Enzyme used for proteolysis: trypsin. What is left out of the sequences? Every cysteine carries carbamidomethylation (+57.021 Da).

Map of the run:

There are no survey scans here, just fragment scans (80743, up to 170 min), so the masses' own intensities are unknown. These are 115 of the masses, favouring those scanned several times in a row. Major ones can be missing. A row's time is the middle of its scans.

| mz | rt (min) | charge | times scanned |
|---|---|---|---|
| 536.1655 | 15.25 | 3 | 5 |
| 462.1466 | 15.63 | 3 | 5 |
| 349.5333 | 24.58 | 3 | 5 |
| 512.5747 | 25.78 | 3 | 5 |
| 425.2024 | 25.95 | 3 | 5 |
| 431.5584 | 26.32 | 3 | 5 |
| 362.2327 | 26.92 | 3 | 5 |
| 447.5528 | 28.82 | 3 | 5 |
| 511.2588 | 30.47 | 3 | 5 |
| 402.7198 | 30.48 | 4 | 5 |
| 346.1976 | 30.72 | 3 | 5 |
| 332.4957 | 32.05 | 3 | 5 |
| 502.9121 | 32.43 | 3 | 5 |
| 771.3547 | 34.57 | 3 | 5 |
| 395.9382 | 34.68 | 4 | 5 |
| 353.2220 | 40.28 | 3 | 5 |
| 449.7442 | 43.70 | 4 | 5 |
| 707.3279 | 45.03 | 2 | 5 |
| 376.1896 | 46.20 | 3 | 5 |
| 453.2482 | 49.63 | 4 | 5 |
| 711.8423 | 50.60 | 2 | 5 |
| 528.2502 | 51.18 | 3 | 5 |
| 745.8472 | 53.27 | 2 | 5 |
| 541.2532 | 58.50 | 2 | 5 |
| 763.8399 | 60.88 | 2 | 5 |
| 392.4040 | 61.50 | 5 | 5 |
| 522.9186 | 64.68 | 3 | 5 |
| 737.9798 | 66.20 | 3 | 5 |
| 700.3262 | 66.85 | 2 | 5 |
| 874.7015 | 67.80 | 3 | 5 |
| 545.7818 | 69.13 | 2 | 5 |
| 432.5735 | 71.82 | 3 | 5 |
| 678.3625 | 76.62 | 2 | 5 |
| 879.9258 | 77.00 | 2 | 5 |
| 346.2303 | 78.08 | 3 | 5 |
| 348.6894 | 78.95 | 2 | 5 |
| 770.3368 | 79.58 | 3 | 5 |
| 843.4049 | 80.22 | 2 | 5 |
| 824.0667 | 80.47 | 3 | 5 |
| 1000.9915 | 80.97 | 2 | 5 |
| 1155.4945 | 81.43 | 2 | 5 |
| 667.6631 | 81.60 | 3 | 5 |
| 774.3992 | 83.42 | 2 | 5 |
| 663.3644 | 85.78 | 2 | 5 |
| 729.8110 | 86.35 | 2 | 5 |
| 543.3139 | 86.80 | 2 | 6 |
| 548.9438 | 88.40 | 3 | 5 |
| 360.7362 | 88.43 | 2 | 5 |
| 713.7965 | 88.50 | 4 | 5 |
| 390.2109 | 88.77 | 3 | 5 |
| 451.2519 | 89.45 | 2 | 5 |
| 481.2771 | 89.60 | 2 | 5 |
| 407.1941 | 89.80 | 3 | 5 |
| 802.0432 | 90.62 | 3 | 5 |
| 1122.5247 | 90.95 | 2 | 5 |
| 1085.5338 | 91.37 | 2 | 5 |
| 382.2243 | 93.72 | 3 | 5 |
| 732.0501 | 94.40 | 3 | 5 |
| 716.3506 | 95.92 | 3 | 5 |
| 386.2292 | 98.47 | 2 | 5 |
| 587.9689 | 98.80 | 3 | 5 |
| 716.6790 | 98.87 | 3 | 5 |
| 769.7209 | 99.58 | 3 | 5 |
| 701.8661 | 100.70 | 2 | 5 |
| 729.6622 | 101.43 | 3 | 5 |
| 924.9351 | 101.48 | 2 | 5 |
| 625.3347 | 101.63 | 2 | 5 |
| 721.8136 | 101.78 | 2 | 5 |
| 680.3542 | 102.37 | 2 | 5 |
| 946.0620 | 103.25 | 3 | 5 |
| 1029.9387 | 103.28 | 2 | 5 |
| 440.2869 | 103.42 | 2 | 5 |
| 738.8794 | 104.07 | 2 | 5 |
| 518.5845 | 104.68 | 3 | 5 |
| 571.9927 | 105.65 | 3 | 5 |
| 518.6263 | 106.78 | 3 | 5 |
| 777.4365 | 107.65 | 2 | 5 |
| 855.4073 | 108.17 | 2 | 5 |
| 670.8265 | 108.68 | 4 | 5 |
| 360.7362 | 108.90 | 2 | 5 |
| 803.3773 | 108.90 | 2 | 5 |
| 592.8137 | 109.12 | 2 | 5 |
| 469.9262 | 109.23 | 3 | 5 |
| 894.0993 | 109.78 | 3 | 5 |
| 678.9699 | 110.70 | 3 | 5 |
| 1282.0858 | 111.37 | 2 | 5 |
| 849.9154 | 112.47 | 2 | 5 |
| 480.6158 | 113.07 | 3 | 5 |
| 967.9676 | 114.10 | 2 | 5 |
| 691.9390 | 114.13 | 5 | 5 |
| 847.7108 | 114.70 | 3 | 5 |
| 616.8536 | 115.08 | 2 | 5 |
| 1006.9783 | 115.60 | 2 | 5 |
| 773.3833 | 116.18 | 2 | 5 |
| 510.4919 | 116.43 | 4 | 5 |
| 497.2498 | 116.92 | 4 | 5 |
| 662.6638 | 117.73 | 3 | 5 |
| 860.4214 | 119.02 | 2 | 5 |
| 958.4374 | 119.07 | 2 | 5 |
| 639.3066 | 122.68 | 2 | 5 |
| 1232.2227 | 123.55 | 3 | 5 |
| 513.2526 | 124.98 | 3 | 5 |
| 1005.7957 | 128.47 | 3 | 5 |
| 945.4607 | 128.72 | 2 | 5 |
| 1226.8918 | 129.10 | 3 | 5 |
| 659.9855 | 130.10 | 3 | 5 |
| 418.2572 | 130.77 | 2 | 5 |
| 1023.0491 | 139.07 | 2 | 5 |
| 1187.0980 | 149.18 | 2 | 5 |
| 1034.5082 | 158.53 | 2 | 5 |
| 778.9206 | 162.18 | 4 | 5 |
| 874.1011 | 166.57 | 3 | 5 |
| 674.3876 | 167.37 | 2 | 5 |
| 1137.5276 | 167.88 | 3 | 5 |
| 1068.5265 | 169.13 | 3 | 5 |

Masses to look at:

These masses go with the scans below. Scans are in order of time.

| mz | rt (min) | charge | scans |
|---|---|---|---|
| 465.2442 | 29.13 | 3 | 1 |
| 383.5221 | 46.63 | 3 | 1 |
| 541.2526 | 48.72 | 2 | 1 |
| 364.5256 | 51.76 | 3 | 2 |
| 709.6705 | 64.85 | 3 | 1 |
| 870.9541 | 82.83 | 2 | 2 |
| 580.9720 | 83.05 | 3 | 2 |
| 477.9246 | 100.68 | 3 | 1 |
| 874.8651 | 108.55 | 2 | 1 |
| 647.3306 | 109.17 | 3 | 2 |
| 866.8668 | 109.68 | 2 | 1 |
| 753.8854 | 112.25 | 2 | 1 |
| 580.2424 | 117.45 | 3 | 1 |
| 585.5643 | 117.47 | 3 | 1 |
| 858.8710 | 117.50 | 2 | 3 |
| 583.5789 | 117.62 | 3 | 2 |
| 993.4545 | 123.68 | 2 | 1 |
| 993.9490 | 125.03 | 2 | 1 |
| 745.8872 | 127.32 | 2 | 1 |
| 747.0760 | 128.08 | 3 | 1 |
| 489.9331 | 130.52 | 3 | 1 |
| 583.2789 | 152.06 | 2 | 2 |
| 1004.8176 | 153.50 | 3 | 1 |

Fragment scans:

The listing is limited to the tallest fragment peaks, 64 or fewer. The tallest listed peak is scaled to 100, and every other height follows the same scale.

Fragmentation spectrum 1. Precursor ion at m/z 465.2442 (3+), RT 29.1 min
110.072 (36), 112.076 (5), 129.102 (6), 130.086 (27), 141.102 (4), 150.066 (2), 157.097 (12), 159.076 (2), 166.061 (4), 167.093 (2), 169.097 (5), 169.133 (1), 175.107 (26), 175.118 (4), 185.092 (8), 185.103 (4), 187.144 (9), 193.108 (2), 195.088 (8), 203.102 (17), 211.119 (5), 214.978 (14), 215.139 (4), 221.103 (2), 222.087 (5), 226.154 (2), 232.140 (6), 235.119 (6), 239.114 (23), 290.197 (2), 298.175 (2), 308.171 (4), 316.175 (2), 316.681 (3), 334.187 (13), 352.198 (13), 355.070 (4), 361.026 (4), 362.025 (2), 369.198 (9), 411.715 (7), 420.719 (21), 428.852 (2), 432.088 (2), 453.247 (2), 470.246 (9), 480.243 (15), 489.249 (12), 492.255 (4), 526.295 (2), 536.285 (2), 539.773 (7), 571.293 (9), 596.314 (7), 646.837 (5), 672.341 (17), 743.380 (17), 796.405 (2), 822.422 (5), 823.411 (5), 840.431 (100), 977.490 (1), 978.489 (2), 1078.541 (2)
Best hit: TTITHPATTTHGR
Match confidence: 0.99
Fragment annotation:
110.072 → imm(H)
141.102 → internal PA-CO
167.093 → internal HG-CO
169.097 → internal PA
175.107 → a2
175.118 → y1
185.092 → b2-H2O
185.103 → y3++
187.144 → internal TI-CO
195.088 → internal HG
203.102 → b2
211.119 → internal TH-CO
215.139 → internal TI
221.103 → internal TH-H2O
232.140 → y2
235.119 → internal HP
239.114 → internal TH
298.175 → b3-H2O
334.187 → internal ITH-H2O
352.198 → internal ITH
369.198 → y3
411.715 → y8-H2O++
420.719 → y8++
453.247 → internal TITH
470.246 → y4
480.243 → y9-H2O++
489.249 → y9++
536.285 → b5-H2O
539.773 → y10++
571.293 → y5
596.314 → y11++
646.837 → y12++
672.341 → y6
743.380 → y7
822.422 → y8-H2O
823.411 → y8-NH3
840.431 → y8
977.490 → y9
1078.541 → y10

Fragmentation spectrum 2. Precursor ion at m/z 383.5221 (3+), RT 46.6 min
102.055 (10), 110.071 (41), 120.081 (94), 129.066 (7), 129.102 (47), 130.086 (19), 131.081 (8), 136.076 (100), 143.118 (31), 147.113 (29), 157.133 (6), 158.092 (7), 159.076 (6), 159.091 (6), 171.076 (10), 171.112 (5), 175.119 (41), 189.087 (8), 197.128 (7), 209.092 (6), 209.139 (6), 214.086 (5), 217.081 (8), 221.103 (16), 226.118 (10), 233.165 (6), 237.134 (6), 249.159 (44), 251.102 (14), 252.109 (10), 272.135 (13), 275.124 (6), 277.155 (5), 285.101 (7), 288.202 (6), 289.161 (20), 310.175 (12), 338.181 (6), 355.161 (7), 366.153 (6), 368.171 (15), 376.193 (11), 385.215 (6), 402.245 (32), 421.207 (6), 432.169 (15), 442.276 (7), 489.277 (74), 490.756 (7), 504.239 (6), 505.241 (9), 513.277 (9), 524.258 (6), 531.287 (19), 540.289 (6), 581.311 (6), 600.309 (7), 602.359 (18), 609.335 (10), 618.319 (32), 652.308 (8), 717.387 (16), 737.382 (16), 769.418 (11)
Best hit: FM[+15.9949]HVSELNR
Match confidence: 0.99
Fragment annotation:
102.055 → imm(E)
110.071 → imm(H)
120.081 → imm(F)
158.092 → y1-NH3
175.119 → y1
272.135 → y2-NH3
289.161 → y2
368.171 → b3-CH4SO
385.215 → y3-NH3
402.245 → y3
432.169 → b3
513.277 → y4-H2O
531.287 → y4
600.309 → y5-H2O
618.319 → y5
717.387 → y6

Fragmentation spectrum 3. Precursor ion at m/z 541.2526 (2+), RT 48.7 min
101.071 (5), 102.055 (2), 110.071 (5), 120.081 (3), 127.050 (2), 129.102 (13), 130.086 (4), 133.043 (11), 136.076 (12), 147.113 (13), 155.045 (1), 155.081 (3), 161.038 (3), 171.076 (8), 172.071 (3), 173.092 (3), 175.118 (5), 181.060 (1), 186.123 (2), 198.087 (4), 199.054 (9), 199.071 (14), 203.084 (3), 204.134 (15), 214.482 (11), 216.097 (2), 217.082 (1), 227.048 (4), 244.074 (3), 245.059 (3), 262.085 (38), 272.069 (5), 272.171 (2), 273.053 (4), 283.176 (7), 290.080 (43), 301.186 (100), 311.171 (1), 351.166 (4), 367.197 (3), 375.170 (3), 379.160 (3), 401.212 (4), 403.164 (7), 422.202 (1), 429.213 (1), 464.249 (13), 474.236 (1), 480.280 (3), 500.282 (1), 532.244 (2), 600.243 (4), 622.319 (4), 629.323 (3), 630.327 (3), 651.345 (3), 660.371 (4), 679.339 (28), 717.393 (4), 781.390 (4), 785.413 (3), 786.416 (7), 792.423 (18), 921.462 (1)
Best hit: CEIGSAYPGK
Match confidence: 0.99
Fragment annotation:
102.055 → imm(E)
129.102 → y1-H2O
130.086 → y1-NH3
133.043 → a1
136.076 → imm(Y)
147.113 → y1
155.081 → internal PG
186.123 → y2-H2O
198.087 → internal GSA-H2O
204.134 → y2
216.097 → internal GSA
262.085 → a2
272.069 → b2-H2O
283.176 → y3-H2O
290.080 → b2
301.186 → y3
375.170 → a3
379.160 → internal GSAY
403.164 → b3
464.249 → y4
532.244 → p-H2O++
600.243 → b6-H2O
622.319 → y6
679.339 → y7
792.423 → y8
921.462 → y9

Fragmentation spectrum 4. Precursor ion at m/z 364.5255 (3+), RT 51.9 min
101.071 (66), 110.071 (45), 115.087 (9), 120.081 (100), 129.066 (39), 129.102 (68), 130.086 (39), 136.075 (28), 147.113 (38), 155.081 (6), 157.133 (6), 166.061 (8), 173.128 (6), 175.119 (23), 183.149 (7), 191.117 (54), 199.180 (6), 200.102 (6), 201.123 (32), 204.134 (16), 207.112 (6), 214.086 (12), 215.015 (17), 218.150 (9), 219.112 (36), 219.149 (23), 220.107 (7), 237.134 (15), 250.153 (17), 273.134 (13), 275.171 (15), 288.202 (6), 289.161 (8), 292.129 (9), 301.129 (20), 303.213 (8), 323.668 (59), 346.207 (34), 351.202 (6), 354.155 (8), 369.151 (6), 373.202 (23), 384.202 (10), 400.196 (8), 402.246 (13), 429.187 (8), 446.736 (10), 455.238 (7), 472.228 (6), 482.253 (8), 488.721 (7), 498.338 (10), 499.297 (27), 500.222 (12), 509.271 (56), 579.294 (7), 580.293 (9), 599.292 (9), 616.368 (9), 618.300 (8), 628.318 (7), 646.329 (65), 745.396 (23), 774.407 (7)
Best hit: unassigned

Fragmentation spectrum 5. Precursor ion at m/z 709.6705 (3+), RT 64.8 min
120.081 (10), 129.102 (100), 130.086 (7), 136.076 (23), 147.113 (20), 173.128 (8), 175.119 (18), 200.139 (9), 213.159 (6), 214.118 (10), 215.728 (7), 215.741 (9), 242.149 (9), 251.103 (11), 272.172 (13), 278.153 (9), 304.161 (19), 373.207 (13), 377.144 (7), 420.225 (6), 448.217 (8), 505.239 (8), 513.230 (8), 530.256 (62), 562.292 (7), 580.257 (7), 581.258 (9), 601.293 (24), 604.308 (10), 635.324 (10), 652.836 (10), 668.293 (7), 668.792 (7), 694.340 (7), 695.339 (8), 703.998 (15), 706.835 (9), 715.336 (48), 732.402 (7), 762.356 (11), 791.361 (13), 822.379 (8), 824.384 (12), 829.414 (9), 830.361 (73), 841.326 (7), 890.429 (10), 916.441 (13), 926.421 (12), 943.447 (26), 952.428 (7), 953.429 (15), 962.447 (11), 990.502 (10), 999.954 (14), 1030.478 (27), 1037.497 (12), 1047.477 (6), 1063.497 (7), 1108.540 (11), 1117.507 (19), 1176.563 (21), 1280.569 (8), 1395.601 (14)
Best hit: unidentified

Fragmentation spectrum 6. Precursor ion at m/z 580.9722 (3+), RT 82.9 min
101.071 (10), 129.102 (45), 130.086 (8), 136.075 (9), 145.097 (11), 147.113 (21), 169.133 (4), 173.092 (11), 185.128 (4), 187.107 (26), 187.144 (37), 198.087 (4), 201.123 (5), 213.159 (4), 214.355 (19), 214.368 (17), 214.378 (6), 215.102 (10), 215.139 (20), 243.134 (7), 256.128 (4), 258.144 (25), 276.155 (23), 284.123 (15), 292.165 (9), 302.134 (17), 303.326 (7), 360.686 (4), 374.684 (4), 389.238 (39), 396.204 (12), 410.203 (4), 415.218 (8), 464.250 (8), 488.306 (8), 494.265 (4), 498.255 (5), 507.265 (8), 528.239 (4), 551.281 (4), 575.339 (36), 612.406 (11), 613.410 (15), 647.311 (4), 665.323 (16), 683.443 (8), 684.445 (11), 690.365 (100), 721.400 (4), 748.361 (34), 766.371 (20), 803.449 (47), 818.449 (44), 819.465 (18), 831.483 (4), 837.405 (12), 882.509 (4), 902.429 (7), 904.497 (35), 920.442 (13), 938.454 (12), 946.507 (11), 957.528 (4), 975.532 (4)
Best hit: KYTASGGTATLDSVIEK
Match confidence: 0.99
Fragment annotation:
129.102 → y1-H2O
130.086 → y1-NH3
136.075 → imm(Y)
145.097 → internal TA-CO
147.113 → y1
173.092 → internal TA
187.107 → internal SV
187.144 → internal TL-CO
213.159 → internal VI
215.139 → internal TL
243.134 → internal IE
258.144 → y2-H2O
276.155 → y2
284.123 → internal DSV-H2O
292.165 → b2
302.134 → internal DSV
374.684 → b8-H2O++
389.238 → y3
410.203 → b9-H2O++
415.218 → internal LDSV
464.250 → b4
488.306 → y4
551.281 → b5
575.339 → y5
647.311 → b7-H2O
665.323 → b7
690.365 → y6
748.361 → b8-H2O
766.371 → b8
803.449 → y7
837.405 → b9
904.497 → y8
920.442 → b10-H2O
938.454 → b10
957.528 → y9-H2O
975.532 → y9

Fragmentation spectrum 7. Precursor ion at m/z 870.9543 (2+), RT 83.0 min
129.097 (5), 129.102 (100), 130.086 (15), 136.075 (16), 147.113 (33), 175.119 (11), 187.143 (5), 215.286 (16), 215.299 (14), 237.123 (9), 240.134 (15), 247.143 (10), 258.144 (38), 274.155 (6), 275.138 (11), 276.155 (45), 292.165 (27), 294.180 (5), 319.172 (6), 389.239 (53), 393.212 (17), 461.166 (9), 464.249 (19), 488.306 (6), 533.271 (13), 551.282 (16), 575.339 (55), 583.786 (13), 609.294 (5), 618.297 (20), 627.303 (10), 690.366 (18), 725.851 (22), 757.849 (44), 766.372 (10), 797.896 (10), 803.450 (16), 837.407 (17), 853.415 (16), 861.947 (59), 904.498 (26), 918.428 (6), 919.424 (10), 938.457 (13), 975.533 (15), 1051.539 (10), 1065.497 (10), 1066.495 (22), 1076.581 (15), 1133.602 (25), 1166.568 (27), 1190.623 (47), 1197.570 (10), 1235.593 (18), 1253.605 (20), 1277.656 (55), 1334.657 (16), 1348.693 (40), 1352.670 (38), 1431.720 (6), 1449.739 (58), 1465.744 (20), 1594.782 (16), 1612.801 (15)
Same neutral mass as scan 6, at another charge and at about the same time. Shared peaks include that scan's y2, y3, y4, y5, y6, y7, y8 and y9.
Best hit: KYTASGGTATLDSVIEK
Match confidence: 0.99
Fragment annotation:
129.102 → y1-H2O
130.086 → y1-NH3
136.075 → imm(Y)
147.113 → y1
258.144 → y2-H2O
274.155 → b2-H2O
275.138 → b2-NH3
276.155 → y2
292.165 → b2
389.239 → y3
393.212 → b3
464.249 → b4
488.306 → y4
533.271 → b5-H2O
551.282 → b5
575.339 → y5
583.786 → b12++
618.297 → b13-H2O++
627.303 → b13++
690.366 → y6
766.372 → b8
797.896 → b16++
803.450 → y7
837.407 → b9
861.947 → p-H2O++
904.498 → y8
938.457 → b10
975.533 → y9
1051.539 → b11
1076.581 → y10
1133.602 → y11
1166.568 → b12
1190.623 → y12
1235.593 → b13-H2O
1253.605 → b13
1277.656 → y13
1334.657 → b14-H2O
1348.693 → y14
1352.670 → b14
1431.720 → y15-H2O
1449.739 → y15
1465.744 → b15
1594.782 → b16
1612.801 → y16

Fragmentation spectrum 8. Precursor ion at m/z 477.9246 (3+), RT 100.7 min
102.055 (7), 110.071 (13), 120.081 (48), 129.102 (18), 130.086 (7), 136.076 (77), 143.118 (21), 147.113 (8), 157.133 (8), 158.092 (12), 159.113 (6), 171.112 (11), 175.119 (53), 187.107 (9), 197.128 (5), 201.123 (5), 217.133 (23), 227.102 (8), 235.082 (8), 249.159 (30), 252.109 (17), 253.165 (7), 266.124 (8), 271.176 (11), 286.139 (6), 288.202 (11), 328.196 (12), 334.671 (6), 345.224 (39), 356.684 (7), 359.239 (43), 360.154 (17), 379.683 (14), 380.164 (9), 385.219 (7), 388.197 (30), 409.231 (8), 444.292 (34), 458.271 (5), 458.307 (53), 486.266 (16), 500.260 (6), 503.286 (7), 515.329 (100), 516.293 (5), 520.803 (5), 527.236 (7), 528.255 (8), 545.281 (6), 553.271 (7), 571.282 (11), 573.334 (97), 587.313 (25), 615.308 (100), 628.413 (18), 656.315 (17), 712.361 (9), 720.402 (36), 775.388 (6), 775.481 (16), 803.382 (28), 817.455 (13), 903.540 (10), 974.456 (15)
Best hit: VR[+14.0157]DTEPFDVALR
Match confidence: 0.65
Alternative assignments: VRD[+14.0157]TEPFDVALR (0.20)
The peaks do not settle the modification site.
Fragment annotation, assuming the first:
102.055 → imm(E)
120.081 → imm(F)
143.118 → internal VA-CO
158.092 → y1-NH3
171.112 → internal VA
175.119 → y1
227.102 → internal EP
253.165 → b2-NH3
271.176 → y2-NH3
286.139 → internal DVA
288.202 → y2
356.684 → b6++
359.239 → y3
360.154 → internal PFD
385.219 → b3
388.197 → y10+++
409.231 → y7++
458.271 → a4
458.307 → y4
486.266 → b4
528.255 → b9-H2O++
573.334 → y5
587.313 → a5
615.308 → b5
712.361 → b6
720.402 → y6
817.455 → y7
974.456 → b8

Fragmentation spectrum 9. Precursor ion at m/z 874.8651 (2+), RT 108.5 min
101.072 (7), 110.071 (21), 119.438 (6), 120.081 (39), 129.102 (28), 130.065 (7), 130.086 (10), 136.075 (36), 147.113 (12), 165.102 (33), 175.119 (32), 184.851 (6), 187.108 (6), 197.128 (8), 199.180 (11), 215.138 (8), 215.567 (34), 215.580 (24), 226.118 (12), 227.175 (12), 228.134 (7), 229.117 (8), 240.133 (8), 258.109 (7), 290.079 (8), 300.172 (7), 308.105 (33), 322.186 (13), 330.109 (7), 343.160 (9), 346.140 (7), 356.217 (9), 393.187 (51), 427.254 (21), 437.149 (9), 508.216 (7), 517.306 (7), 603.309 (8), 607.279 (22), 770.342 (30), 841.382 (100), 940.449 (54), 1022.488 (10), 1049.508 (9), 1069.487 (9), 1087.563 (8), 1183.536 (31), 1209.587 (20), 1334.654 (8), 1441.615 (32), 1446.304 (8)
Best hit: FCEENEVAYVDW[+31.9898]R
Match confidence: 0.90
Fragment annotation:
120.081 → imm(F)
136.075 → imm(Y)
175.119 → y1
229.117 → internal EV
290.079 → internal CE
308.105 → b2
343.160 → internal NEV
393.187 → y2
437.149 → b3
508.216 → y3
607.279 → y4
770.342 → y5
841.382 → y6
940.449 → y7
1069.487 → y8
1183.536 → y9
1441.615 → y11

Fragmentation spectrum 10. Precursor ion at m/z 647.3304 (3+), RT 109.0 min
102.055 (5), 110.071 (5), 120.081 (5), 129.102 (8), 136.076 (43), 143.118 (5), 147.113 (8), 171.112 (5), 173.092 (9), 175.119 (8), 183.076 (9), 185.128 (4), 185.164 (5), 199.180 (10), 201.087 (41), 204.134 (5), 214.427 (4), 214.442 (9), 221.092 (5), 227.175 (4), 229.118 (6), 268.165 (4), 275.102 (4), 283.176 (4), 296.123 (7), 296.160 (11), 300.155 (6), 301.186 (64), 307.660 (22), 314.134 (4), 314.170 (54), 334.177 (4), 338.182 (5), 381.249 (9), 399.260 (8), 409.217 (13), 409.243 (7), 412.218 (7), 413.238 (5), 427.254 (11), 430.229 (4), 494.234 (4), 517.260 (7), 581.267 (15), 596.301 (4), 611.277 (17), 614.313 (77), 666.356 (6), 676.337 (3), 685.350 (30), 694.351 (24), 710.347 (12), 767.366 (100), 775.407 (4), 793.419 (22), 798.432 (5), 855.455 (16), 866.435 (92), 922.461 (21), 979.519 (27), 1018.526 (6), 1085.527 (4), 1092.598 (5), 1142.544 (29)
Best hit: NIEGTVAYVANENAVTFK
Match confidence: 0.30
Alternative assignments: other (0.70)
Fragment annotation:
102.055 → imm(E)
120.081 → imm(F)
129.102 → y1-H2O
136.076 → imm(Y)
147.113 → y1
596.301 → b6-H2O
614.313 → b6
685.350 → b7
922.461 → y8
1018.526 → b10

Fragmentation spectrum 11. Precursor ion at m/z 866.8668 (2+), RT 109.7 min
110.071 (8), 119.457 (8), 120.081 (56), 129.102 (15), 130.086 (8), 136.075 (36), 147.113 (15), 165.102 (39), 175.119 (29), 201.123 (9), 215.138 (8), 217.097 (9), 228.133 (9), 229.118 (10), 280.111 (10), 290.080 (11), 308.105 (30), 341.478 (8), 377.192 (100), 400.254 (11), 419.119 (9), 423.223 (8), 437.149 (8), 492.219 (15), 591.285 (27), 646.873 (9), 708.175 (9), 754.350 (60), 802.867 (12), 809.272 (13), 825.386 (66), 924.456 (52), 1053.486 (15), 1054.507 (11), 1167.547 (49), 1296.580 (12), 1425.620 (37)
Relative to scan 9, this peptide measures about 16.00 Da lighter. The peaks in common include scan 9's b2, b3 and y1. Moved by the same mass: that scan's y2 to 377.192, y3 to 492.219, y4 to 591.285, y5 to 754.350, y6 to 825.386.
Best hit: FCEENEVAYVDW[+15.9949]R
Match confidence: 0.90
Fragment annotation:
120.081 → imm(F)
136.075 → imm(Y)
175.119 → y1
201.123 → internal EV-CO
229.118 → internal EV
280.111 → a2
290.080 → internal CE
308.105 → b2
377.192 → y2
419.119 → internal CEE
437.149 → b3
492.219 → y3
591.285 → y4
754.350 → y5
809.272 → b6
825.386 → y6
924.456 → y7
1053.486 → y8
1167.547 → y9
1296.580 → y10
1425.620 → y11

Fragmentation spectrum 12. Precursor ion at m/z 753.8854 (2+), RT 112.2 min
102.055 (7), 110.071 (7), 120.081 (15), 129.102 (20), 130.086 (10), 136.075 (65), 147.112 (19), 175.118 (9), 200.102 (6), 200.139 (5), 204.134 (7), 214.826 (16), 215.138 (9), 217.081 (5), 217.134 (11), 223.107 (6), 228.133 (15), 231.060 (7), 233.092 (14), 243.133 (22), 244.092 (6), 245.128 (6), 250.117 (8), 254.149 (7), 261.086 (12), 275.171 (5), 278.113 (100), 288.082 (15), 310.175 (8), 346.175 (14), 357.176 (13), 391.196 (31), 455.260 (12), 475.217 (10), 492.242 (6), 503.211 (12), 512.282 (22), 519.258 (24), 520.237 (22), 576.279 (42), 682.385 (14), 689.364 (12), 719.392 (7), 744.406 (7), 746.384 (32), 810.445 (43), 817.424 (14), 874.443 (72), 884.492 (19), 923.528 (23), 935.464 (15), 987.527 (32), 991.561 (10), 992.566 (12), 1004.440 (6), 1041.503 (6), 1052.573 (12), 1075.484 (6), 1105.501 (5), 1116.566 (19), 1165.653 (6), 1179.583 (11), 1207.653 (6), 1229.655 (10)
Best hit: YNLEIGAGLGPM[+15.9949]AGK
Match confidence: 0.95
Fragment annotation:
102.055 → imm(E)
129.102 → y1-H2O
130.086 → y1-NH3
136.075 → imm(Y)
147.112 → y1
200.139 → internal NL-CO
204.134 → y2
215.138 → internal LE-CO
228.133 → internal NL
243.133 → internal LE
250.117 → a2
261.086 → b2-NH3
275.171 → y3
278.113 → b2
357.176 → internal NLE
391.196 → b3
455.260 → y5-CH4SO
492.242 → a4
503.211 → b4-NH3
512.282 → y6-CH4SO
519.258 → y5
520.237 → b4
576.279 → y6
682.385 → y8-CH4SO
689.364 → y7
746.384 → y8
810.445 → y10-CH4SO
817.424 → y9
874.443 → y10
923.528 → y11-CH4SO
987.527 → y11
1052.573 → y12-CH4SO
1116.566 → y12
1165.653 → y13-CH4SO
1229.655 → y13

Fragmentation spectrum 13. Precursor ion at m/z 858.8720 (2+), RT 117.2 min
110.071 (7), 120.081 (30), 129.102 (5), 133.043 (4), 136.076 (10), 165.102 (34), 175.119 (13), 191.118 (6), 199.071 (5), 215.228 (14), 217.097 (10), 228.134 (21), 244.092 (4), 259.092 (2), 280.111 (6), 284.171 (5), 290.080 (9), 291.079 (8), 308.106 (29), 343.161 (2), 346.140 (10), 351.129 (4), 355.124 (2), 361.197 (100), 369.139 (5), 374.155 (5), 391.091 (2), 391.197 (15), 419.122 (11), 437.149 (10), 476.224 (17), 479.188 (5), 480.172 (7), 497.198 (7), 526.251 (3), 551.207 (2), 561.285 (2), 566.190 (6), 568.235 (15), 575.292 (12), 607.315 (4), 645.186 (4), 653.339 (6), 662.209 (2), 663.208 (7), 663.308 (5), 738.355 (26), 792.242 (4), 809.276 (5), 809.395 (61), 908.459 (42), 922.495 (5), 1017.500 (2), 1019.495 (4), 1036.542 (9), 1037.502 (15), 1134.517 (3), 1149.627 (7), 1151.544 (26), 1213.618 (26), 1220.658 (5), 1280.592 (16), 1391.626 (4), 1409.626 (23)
Relative to scan 11, this peptide measures about 15.99 Da lighter. Shared peaks include that scan's b2, b3, b6 and y1. Moved by the same mass: that scan's y2 to 361.197, y3 to 476.224, y4 to 575.292, y5 to 738.355, y6 to 809.395.
Best hit: FCEENEVAYVDWR
Match confidence: 0.99
Fragment annotation:
120.081 → imm(F)
133.043 → imm(C(cam))
136.076 → imm(Y)
175.119 → y1
244.092 → internal EN
259.092 → internal EE
280.111 → a2
290.080 → internal CE
308.106 → b2
343.161 → internal NEV
361.197 → y2
419.122 → internal CEE
437.149 → b3
476.224 → y3
566.190 → b4
575.292 → y4
663.208 → b5-NH3
738.355 → y5
792.242 → b6-NH3
809.276 → b6
809.395 → y6
908.459 → y7
1019.495 → y8-H2O
1037.502 → y8
1134.517 → y9-NH3
1151.544 → y9
1280.592 → y10
1391.626 → y11-H2O
1409.626 → y11

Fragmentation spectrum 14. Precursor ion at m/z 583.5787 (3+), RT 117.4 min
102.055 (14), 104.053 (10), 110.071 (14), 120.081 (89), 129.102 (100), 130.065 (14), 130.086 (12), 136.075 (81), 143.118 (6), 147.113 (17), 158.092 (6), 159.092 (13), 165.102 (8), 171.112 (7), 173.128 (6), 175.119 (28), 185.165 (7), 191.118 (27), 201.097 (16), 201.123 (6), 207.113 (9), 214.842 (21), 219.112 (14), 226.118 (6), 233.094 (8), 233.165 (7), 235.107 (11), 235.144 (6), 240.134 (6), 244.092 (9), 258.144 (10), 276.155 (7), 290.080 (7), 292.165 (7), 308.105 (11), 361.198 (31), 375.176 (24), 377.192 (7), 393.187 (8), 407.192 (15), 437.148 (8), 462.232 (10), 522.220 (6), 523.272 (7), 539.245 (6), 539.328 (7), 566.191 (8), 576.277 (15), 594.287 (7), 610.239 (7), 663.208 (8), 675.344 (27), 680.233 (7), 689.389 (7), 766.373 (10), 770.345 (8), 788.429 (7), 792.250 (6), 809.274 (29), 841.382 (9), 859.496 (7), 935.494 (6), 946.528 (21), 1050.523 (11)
Same neutral mass as scan 9, in a different charge state, but 9 min later. Shared peaks include that scan's b2, b3, y1, y2, y5 and y6.
Best hit: FCEENEVAYVDW[+31.9898]R
Match confidence: 0.80
Alternative assignments: other (0.20)
Fragment annotation:
102.055 → imm(E)
120.081 → imm(F)
136.075 → imm(Y)
158.092 → y1-NH3
159.092 → imm(W)
175.119 → y1
308.105 → b2
375.176 → y2-H2O
393.187 → y2
437.148 → b3
566.191 → b4
663.208 → b5-NH3
680.233 → b5
770.345 → y5
792.250 → b6-NH3
809.274 → b6
841.382 → y6

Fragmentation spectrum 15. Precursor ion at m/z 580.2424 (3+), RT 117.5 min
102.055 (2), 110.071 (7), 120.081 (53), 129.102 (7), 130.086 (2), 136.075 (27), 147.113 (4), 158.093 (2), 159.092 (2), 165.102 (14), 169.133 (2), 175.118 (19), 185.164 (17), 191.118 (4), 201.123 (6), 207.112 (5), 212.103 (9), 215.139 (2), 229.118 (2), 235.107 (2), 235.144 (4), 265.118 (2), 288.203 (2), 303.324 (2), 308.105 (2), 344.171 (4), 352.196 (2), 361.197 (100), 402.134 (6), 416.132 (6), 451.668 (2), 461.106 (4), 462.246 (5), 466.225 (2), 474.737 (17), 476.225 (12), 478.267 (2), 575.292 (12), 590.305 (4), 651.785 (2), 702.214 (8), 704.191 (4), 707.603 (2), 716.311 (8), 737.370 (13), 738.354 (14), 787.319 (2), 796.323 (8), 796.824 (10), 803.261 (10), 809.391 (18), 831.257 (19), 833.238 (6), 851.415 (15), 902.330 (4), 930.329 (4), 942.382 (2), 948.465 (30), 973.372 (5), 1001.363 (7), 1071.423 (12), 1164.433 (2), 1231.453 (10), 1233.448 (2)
Relative to scan 13, the neutral mass is about 21.98 Da heavier. Recurring here: scan 13's b2, y1, y2, y3, y4, y5 and y6. Shifted by that mass: that scan's b6 to 831.257.
Best hit: FCEENEVAYVDWR with a sodium ion in place of a proton (+21.982 Da) (unlocalised)
Match confidence: 0.90
Fragment annotation:
102.055 → imm(E)
120.081 → imm(F)
136.075 → imm(Y)
158.093 → y1-NH3
159.092 → imm(W)
175.118 → y1
201.123 → internal EV-CO
207.112 → internal AY-CO
229.118 → internal EV
235.107 → internal AY
308.105 → b2
344.171 → y2-NH3
361.197 → y2
476.225 → y3
575.292 → y4
651.785 → y10++
702.214 → b5
716.311 → y11++
738.354 → y5
787.319 → y12-H2O++
796.323 → y12++
796.824 → y12++ isotope
803.261 → a6
809.391 → y6
831.257 → b6
902.330 → a7
930.329 → b7
973.372 → a8
1001.363 → b8
1164.433 → b9

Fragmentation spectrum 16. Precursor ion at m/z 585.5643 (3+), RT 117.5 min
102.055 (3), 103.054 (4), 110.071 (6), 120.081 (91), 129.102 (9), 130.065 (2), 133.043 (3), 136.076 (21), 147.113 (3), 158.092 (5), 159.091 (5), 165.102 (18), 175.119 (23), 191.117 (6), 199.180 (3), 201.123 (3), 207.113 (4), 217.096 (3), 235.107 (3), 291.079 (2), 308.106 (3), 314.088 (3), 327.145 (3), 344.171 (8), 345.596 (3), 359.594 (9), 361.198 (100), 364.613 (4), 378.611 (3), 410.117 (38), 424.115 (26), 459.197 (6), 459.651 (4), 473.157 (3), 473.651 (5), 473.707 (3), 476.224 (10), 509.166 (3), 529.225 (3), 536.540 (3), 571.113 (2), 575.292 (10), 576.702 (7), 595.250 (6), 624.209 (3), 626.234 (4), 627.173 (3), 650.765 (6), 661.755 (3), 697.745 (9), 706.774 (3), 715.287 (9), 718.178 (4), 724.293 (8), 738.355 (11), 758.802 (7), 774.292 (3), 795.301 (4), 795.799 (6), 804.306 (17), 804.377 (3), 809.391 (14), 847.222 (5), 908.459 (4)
Relative to scan 13, this peptide measures about 37.94 Da heavier. Recurring here: scan 13's b2, y1, y2, y3, y4, y5, y6 and y7. Shifted by that mass: scan 13's b6 to 847.222.
Best hit: FCEENEVAYVDWR and a calcium ion in place of two protons (+37.947 Da), position not fixed by the fragments
Match confidence: 0.90
Fragment annotation:
102.055 → imm(E)
120.081 → imm(F)
133.043 → imm(C(cam))
136.076 → imm(Y)
158.092 → y1-NH3
159.091 → imm(W)
175.119 → y1
207.113 → internal AY-CO
235.107 → internal AY
308.106 → b2
344.171 → y2-NH3
361.198 → y2
459.197 → y3-NH3
476.224 → y3
536.540 → y12+++
571.113 → internal CEE[+37.9469]N
575.292 → y4
650.765 → y10-H2O++
715.287 → y11-H2O++
718.178 → b5
724.293 → y11++
738.355 → y5
795.301 → y12-H2O++
795.799 → y12-NH3++
804.306 → y12++
809.391 → y6
847.222 → b6
908.459 → y7

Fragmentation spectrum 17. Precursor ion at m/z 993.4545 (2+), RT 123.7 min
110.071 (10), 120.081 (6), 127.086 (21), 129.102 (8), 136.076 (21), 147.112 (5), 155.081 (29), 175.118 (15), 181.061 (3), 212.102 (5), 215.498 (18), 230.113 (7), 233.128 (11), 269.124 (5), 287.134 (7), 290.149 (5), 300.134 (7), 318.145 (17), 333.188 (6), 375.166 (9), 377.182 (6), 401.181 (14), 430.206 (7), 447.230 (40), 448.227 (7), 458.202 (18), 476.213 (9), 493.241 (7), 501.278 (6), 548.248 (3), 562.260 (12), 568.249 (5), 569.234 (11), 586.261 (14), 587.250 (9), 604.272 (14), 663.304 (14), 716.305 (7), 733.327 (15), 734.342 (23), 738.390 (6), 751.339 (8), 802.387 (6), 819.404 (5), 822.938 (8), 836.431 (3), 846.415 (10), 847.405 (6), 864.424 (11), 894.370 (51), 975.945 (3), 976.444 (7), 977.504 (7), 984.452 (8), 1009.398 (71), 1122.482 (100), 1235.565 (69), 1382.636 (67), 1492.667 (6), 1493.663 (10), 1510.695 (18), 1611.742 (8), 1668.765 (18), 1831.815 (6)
Best hit: GPYGTQFIIDCATDNGTR
Match confidence: 0.99
Fragment annotation:
120.081 → imm(F)
127.086 → a2
136.076 → imm(Y)
155.081 → b2
175.118 → y1
212.102 → internal TQ-H2O
230.113 → internal TQ
269.124 → internal GTQ-H2O
287.134 → internal GTQ
290.149 → a3
300.134 → b3-H2O
318.145 → b3
333.188 → y3
375.166 → b4
377.182 → internal TQF
430.206 → y4-NH3
447.230 → y4
458.202 → b5-H2O
476.213 → b5
562.260 → y5
586.261 → b6-H2O
587.250 → b6-NH3
604.272 → b6
663.304 → y6
733.327 → b7-H2O
734.342 → y7
751.339 → b7
836.431 → a8
846.415 → b8-H2O
847.405 → b8-NH3
864.424 → b8
894.370 → y8
977.504 → b9
984.452 → p-H2O++
1009.398 → y9
1122.482 → y10
1235.565 → y11
1382.636 → y12
1493.663 → y13-NH3
1510.695 → y13
1611.742 → y14
1668.765 → y15
1831.815 → y16

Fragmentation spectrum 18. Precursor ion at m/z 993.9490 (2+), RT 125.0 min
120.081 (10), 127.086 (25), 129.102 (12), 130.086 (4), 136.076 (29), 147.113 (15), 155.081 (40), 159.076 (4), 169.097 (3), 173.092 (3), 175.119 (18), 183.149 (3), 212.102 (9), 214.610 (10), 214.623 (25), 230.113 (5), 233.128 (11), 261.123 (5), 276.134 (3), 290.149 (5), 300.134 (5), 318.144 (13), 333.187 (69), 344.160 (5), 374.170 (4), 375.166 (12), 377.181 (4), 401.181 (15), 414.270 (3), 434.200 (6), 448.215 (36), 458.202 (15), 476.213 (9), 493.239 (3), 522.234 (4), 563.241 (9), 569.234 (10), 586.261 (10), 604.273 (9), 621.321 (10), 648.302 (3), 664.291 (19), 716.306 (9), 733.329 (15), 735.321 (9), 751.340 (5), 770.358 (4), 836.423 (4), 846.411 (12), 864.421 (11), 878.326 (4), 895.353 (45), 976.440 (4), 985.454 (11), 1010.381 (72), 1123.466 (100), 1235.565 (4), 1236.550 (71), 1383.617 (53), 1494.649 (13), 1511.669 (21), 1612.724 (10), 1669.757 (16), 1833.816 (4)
Compared with scan 17, the neutral mass is about 0.99 Da heavier. The peaks in common include that scan's b3, b4, b5, b6, b7, b8, y1 and y3. Shifted by that mass: that scan's y4 to 448.215, y5 to 563.241, y6 to 664.291, y7 to 735.321, y8 to 895.353.
Best hit: GPYGTQFIIDCATDN[+0.9840]GTR
Match confidence: 0.99
Fragment annotation:
120.081 → imm(F)
127.086 → a2
136.076 → imm(Y)
155.081 → b2
159.076 → internal GT
173.092 → internal AT
175.119 → y1
212.102 → internal TQ-H2O
230.113 → internal TQ
233.128 → internal PY-CO
261.123 → internal PY
276.134 → internal QF
290.149 → a3
300.134 → b3-H2O
318.144 → b3
333.187 → y3
375.166 → b4
377.181 → internal TQF
434.200 → internal GTQF
448.215 → y4
458.202 → b5-H2O
476.213 → b5
563.241 → y5
586.261 → b6-H2O
604.273 → b6
664.291 → y6
733.329 → b7-H2O
735.321 → y7
751.340 → b7
836.423 → a8
846.411 → b8-H2O
864.421 → b8
878.326 → y8-NH3
895.353 → y8
1010.381 → y9
1123.466 → y10
1236.550 → y11
1383.617 → y12
1494.649 → y13-NH3
1511.669 → y13
1612.724 → y14
1669.757 → y15

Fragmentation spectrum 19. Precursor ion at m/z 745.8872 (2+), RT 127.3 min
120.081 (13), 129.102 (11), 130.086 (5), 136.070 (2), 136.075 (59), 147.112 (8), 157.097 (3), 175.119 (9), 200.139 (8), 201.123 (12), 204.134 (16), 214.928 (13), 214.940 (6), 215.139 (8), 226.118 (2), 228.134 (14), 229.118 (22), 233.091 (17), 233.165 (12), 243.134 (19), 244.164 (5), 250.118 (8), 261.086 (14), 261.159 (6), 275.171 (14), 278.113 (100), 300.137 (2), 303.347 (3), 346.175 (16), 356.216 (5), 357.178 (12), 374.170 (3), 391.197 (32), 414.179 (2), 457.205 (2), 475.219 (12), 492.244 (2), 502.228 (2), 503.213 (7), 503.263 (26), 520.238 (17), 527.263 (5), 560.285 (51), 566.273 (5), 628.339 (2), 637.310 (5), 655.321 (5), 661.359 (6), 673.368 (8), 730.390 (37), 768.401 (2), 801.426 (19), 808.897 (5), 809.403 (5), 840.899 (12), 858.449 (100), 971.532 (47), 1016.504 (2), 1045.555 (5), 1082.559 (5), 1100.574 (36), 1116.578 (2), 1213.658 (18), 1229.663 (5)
Against scan 12, the neutral mass is about 16.00 Da lighter. The peaks in common include scan 12's b2, b3, b4, y1, y2 and y3. Moved by the same mass: that scan's y5 to 503.263, y6 to 560.285, y7 to 673.368, y8 to 730.390, y9 to 801.426.
Best hit: YNLEIGAGLGPMAGK
Match confidence: 0.99
Fragment annotation:
129.102 → y1-H2O
130.086 → y1-NH3
136.075 → imm(Y)
147.112 → y1
200.139 → internal NL-CO
204.134 → y2
215.139 → internal LE-CO
228.134 → internal NL
243.134 → internal LE
250.118 → a2
261.086 → b2-NH3
275.171 → y3
278.113 → b2
300.137 → internal PMA
356.216 → internal LEI
357.178 → internal NLE
374.170 → b3-NH3
391.197 → b3
492.244 → a4
502.228 → b4-H2O
503.213 → b4-NH3
503.263 → y5
520.238 → b4
560.285 → y6
673.368 → y7
730.390 → y8
801.426 → y9
858.449 → y10
971.532 → y11
1082.559 → y12-H2O
1100.574 → y12
1213.658 → y13

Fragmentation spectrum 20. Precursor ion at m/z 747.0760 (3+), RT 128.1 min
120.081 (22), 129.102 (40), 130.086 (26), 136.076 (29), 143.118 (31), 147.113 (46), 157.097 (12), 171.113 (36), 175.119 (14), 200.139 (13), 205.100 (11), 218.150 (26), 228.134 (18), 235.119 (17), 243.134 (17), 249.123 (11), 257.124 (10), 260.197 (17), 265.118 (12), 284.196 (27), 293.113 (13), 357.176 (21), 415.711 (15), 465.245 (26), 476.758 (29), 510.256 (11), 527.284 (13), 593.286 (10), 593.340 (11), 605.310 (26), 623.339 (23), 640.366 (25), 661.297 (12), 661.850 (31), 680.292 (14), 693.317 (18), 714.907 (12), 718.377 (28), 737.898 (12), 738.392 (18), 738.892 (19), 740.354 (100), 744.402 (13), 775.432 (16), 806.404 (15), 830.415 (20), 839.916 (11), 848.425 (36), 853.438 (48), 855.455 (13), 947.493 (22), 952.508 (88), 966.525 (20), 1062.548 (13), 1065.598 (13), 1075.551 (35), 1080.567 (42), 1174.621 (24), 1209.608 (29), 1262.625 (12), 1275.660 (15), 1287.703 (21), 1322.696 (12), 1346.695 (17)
Best hit: RGEYLGATVQVIPHITDEIK
Match confidence: 0.90
Fragment annotation:
129.102 → y1-H2O
130.086 → y1-NH3
136.076 → imm(Y)
147.113 → y1
260.197 → y2
415.711 → b8-H2O++
465.245 → b9-H2O++
476.758 → y8++
605.310 → y5
693.317 → internal PHITDE
830.415 → b8-H2O
848.425 → b8
855.455 → y7
947.493 → b9
952.508 → y8
1065.598 → y9
1075.551 → b10
1174.621 → b11
1287.703 → b12

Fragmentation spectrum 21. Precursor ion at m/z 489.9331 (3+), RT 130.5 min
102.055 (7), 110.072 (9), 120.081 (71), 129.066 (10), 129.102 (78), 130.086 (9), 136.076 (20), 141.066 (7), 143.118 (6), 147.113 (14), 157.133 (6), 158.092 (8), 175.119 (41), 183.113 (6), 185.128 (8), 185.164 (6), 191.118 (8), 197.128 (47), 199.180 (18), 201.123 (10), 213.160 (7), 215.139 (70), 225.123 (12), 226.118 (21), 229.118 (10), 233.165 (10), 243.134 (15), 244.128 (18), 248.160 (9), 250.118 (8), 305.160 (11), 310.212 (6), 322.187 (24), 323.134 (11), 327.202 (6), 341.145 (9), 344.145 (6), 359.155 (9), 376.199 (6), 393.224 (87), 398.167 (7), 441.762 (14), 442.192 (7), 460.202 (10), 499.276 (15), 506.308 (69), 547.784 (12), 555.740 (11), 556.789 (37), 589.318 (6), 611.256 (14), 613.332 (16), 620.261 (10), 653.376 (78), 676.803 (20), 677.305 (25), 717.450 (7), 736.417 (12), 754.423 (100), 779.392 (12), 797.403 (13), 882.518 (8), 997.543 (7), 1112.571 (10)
Best hit: ELIDDKTFLAFR
Match confidence: 0.99
Fragment annotation:
102.055 → a1
120.081 → imm(F)
157.133 → internal LA-CO
158.092 → y1-NH3
175.119 → y1
185.128 → internal LA
201.123 → internal ID-CO
215.139 → a2
225.123 → b2-H2O
229.118 → internal ID
243.134 → b2
244.128 → internal DK
305.160 → y2-NH3
322.187 → y2
344.145 → internal IDD
359.155 → internal DDK
376.199 → y3-NH3
393.224 → y3
441.762 → y7++
460.202 → internal DDKT
499.276 → y8++
506.308 → y4
547.784 → y9-H2O++
556.789 → y9++
613.332 → y10++
653.376 → y5
736.417 → y6-H2O
754.423 → y6
797.403 → b7-H2O
882.518 → y7
997.543 → y8
1112.571 → y9

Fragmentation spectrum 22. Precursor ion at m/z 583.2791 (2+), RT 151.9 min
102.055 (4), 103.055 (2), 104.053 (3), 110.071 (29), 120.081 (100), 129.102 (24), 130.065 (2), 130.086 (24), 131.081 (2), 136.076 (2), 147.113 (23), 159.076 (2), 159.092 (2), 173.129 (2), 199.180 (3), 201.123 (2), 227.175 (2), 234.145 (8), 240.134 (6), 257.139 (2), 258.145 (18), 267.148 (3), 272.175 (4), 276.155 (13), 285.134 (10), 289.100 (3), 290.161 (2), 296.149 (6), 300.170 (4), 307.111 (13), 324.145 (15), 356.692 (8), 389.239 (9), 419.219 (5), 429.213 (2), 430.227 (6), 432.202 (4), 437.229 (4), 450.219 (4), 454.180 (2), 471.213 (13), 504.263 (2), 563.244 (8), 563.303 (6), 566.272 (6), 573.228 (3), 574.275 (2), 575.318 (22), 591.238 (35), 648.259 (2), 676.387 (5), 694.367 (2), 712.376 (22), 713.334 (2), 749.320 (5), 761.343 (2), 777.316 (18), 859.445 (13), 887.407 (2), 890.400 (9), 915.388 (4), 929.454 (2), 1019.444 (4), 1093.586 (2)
Best hit: [+27.9949]-MFFHWLEK
Match confidence: 0.90
Fragment annotation:
102.055 → imm(E)
104.053 → imm(M)
110.071 → imm(H)
120.081 → imm(F)
129.102 → y1-H2O
130.086 → y1-NH3
147.113 → y1
159.092 → imm(W)
257.139 → internal FH-CO
258.145 → y2-H2O
272.175 → internal WL-CO
276.155 → y2
285.134 → internal FH
289.100 → b2-H2O
296.149 → internal HW-CO
300.170 → internal WL
307.111 → b2
324.145 → internal HW
356.692 → y5++
389.239 → y3
429.213 → internal WLE
430.227 → y6++
432.202 → internal FFH
437.229 → internal HWL
454.180 → b3
471.213 → internal FHW
563.244 → a4
566.272 → internal HWLE
573.228 → b4-H2O
574.275 → p-H2O++
575.318 → y4
591.238 → b4
694.367 → y5-H2O
712.376 → y5
749.320 → a5
777.316 → b5
859.445 → y6
890.400 → b6
1019.444 → b7

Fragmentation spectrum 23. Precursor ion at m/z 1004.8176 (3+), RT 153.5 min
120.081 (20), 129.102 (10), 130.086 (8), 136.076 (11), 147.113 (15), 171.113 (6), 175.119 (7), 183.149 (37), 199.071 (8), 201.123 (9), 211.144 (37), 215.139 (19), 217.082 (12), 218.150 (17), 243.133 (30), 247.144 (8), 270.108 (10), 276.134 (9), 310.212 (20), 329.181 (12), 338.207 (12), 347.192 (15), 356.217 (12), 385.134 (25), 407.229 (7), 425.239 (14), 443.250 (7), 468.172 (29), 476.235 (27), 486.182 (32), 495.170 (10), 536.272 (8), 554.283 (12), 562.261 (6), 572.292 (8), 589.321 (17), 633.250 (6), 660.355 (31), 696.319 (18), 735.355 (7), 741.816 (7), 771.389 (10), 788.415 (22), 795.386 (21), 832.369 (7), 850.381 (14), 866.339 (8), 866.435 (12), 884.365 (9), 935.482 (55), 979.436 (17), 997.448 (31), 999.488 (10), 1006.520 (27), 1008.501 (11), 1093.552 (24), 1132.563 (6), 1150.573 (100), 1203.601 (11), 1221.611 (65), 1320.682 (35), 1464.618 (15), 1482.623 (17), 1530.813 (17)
Best hit: ELLSEYDFPGDDTPIVAGSAFQALEEAK
Match confidence: 0.99
Fragment annotation:
120.081 → imm(F)
129.102 → y1-H2O
130.086 → y1-NH3
136.076 → imm(Y)
147.113 → y1
171.113 → internal VA
183.149 → internal PI-CO
199.071 → internal SE-H2O
201.123 → y2-NH3
211.144 → internal PI
215.139 → a2
217.082 → internal SE
218.150 → y2
243.133 → b2
270.108 → internal PGD
276.134 → internal FQ
310.212 → internal PIV
329.181 → y3-H2O
338.207 → b3-H2O
347.192 → y3
356.217 → b3
385.134 → internal PGDD
425.239 → b4-H2O
443.250 → b4
476.235 → y4
486.182 → internal PGDDT
495.170 → internal SEYD
554.283 → b5-H2O
572.292 → b5
589.321 → y5
660.355 → y6
735.355 → b6
771.389 → y7-NH3
788.415 → y7
832.369 → b7-H2O
850.381 → b7
935.482 → y8
979.436 → b8-H2O
997.448 → b8
999.488 → y20-H2O++
1006.520 → y9
1008.501 → y20++
1093.552 → y10
1132.563 → y11-H2O
1150.573 → y11
1203.601 → y12-H2O
1221.611 → y12
1320.682 → y13
1464.618 → b13-H2O
1482.623 → b13
1530.813 → y15

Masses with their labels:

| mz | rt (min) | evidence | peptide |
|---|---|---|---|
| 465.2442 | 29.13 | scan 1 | TTITHPATTTHGR |
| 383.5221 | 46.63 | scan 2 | FM[+15.9949]HVSELNR |
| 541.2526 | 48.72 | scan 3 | CEIGSAYPGK |
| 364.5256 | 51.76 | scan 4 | unknown |
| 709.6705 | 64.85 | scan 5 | unknown |
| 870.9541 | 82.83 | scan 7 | KYTASGGTATLDSVIEK |
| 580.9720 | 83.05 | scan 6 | KYTASGGTATLDSVIEK |
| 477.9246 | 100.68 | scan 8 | VR[+14.0157]DTEPFDVALR (site uncertain) |
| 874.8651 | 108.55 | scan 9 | FCEENEVAYVDW[+31.9898]R |
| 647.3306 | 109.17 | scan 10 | NIEGTVAYVANENAVTFK (only a guess) |
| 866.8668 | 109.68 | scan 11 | FCEENEVAYVDW[+15.9949]R |
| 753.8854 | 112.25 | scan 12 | YNLEIGAGLGPM[+15.9949]AGK |
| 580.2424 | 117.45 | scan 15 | FCEENEVAYVDWR with a sodium ion in place of a proton (+21.982 Da); the site is not settled |
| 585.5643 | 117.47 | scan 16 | FCEENEVAYVDWR with a calcium ion in place of two protons (+37.947 Da); the site is not settled |
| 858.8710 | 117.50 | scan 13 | FCEENEVAYVDWR |
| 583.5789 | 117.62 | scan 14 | FCEENEVAYVDW[+31.9898]R (uncertain) |
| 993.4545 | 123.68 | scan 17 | GPYGTQFIIDCATDNGTR |
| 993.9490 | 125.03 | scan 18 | GPYGTQFIIDCATDN[+0.9840]GTR |
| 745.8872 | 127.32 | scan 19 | YNLEIGAGLGPMAGK |
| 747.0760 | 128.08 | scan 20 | RGEYLGATVQVIPHITDEIK |
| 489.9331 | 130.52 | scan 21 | ELIDDKTFLAFR |
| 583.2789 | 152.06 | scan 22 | [+27.9949]-MFFHWLEK |
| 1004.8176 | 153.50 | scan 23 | ELLSEYDFPGDDTPIVAGSAFQALEEAK |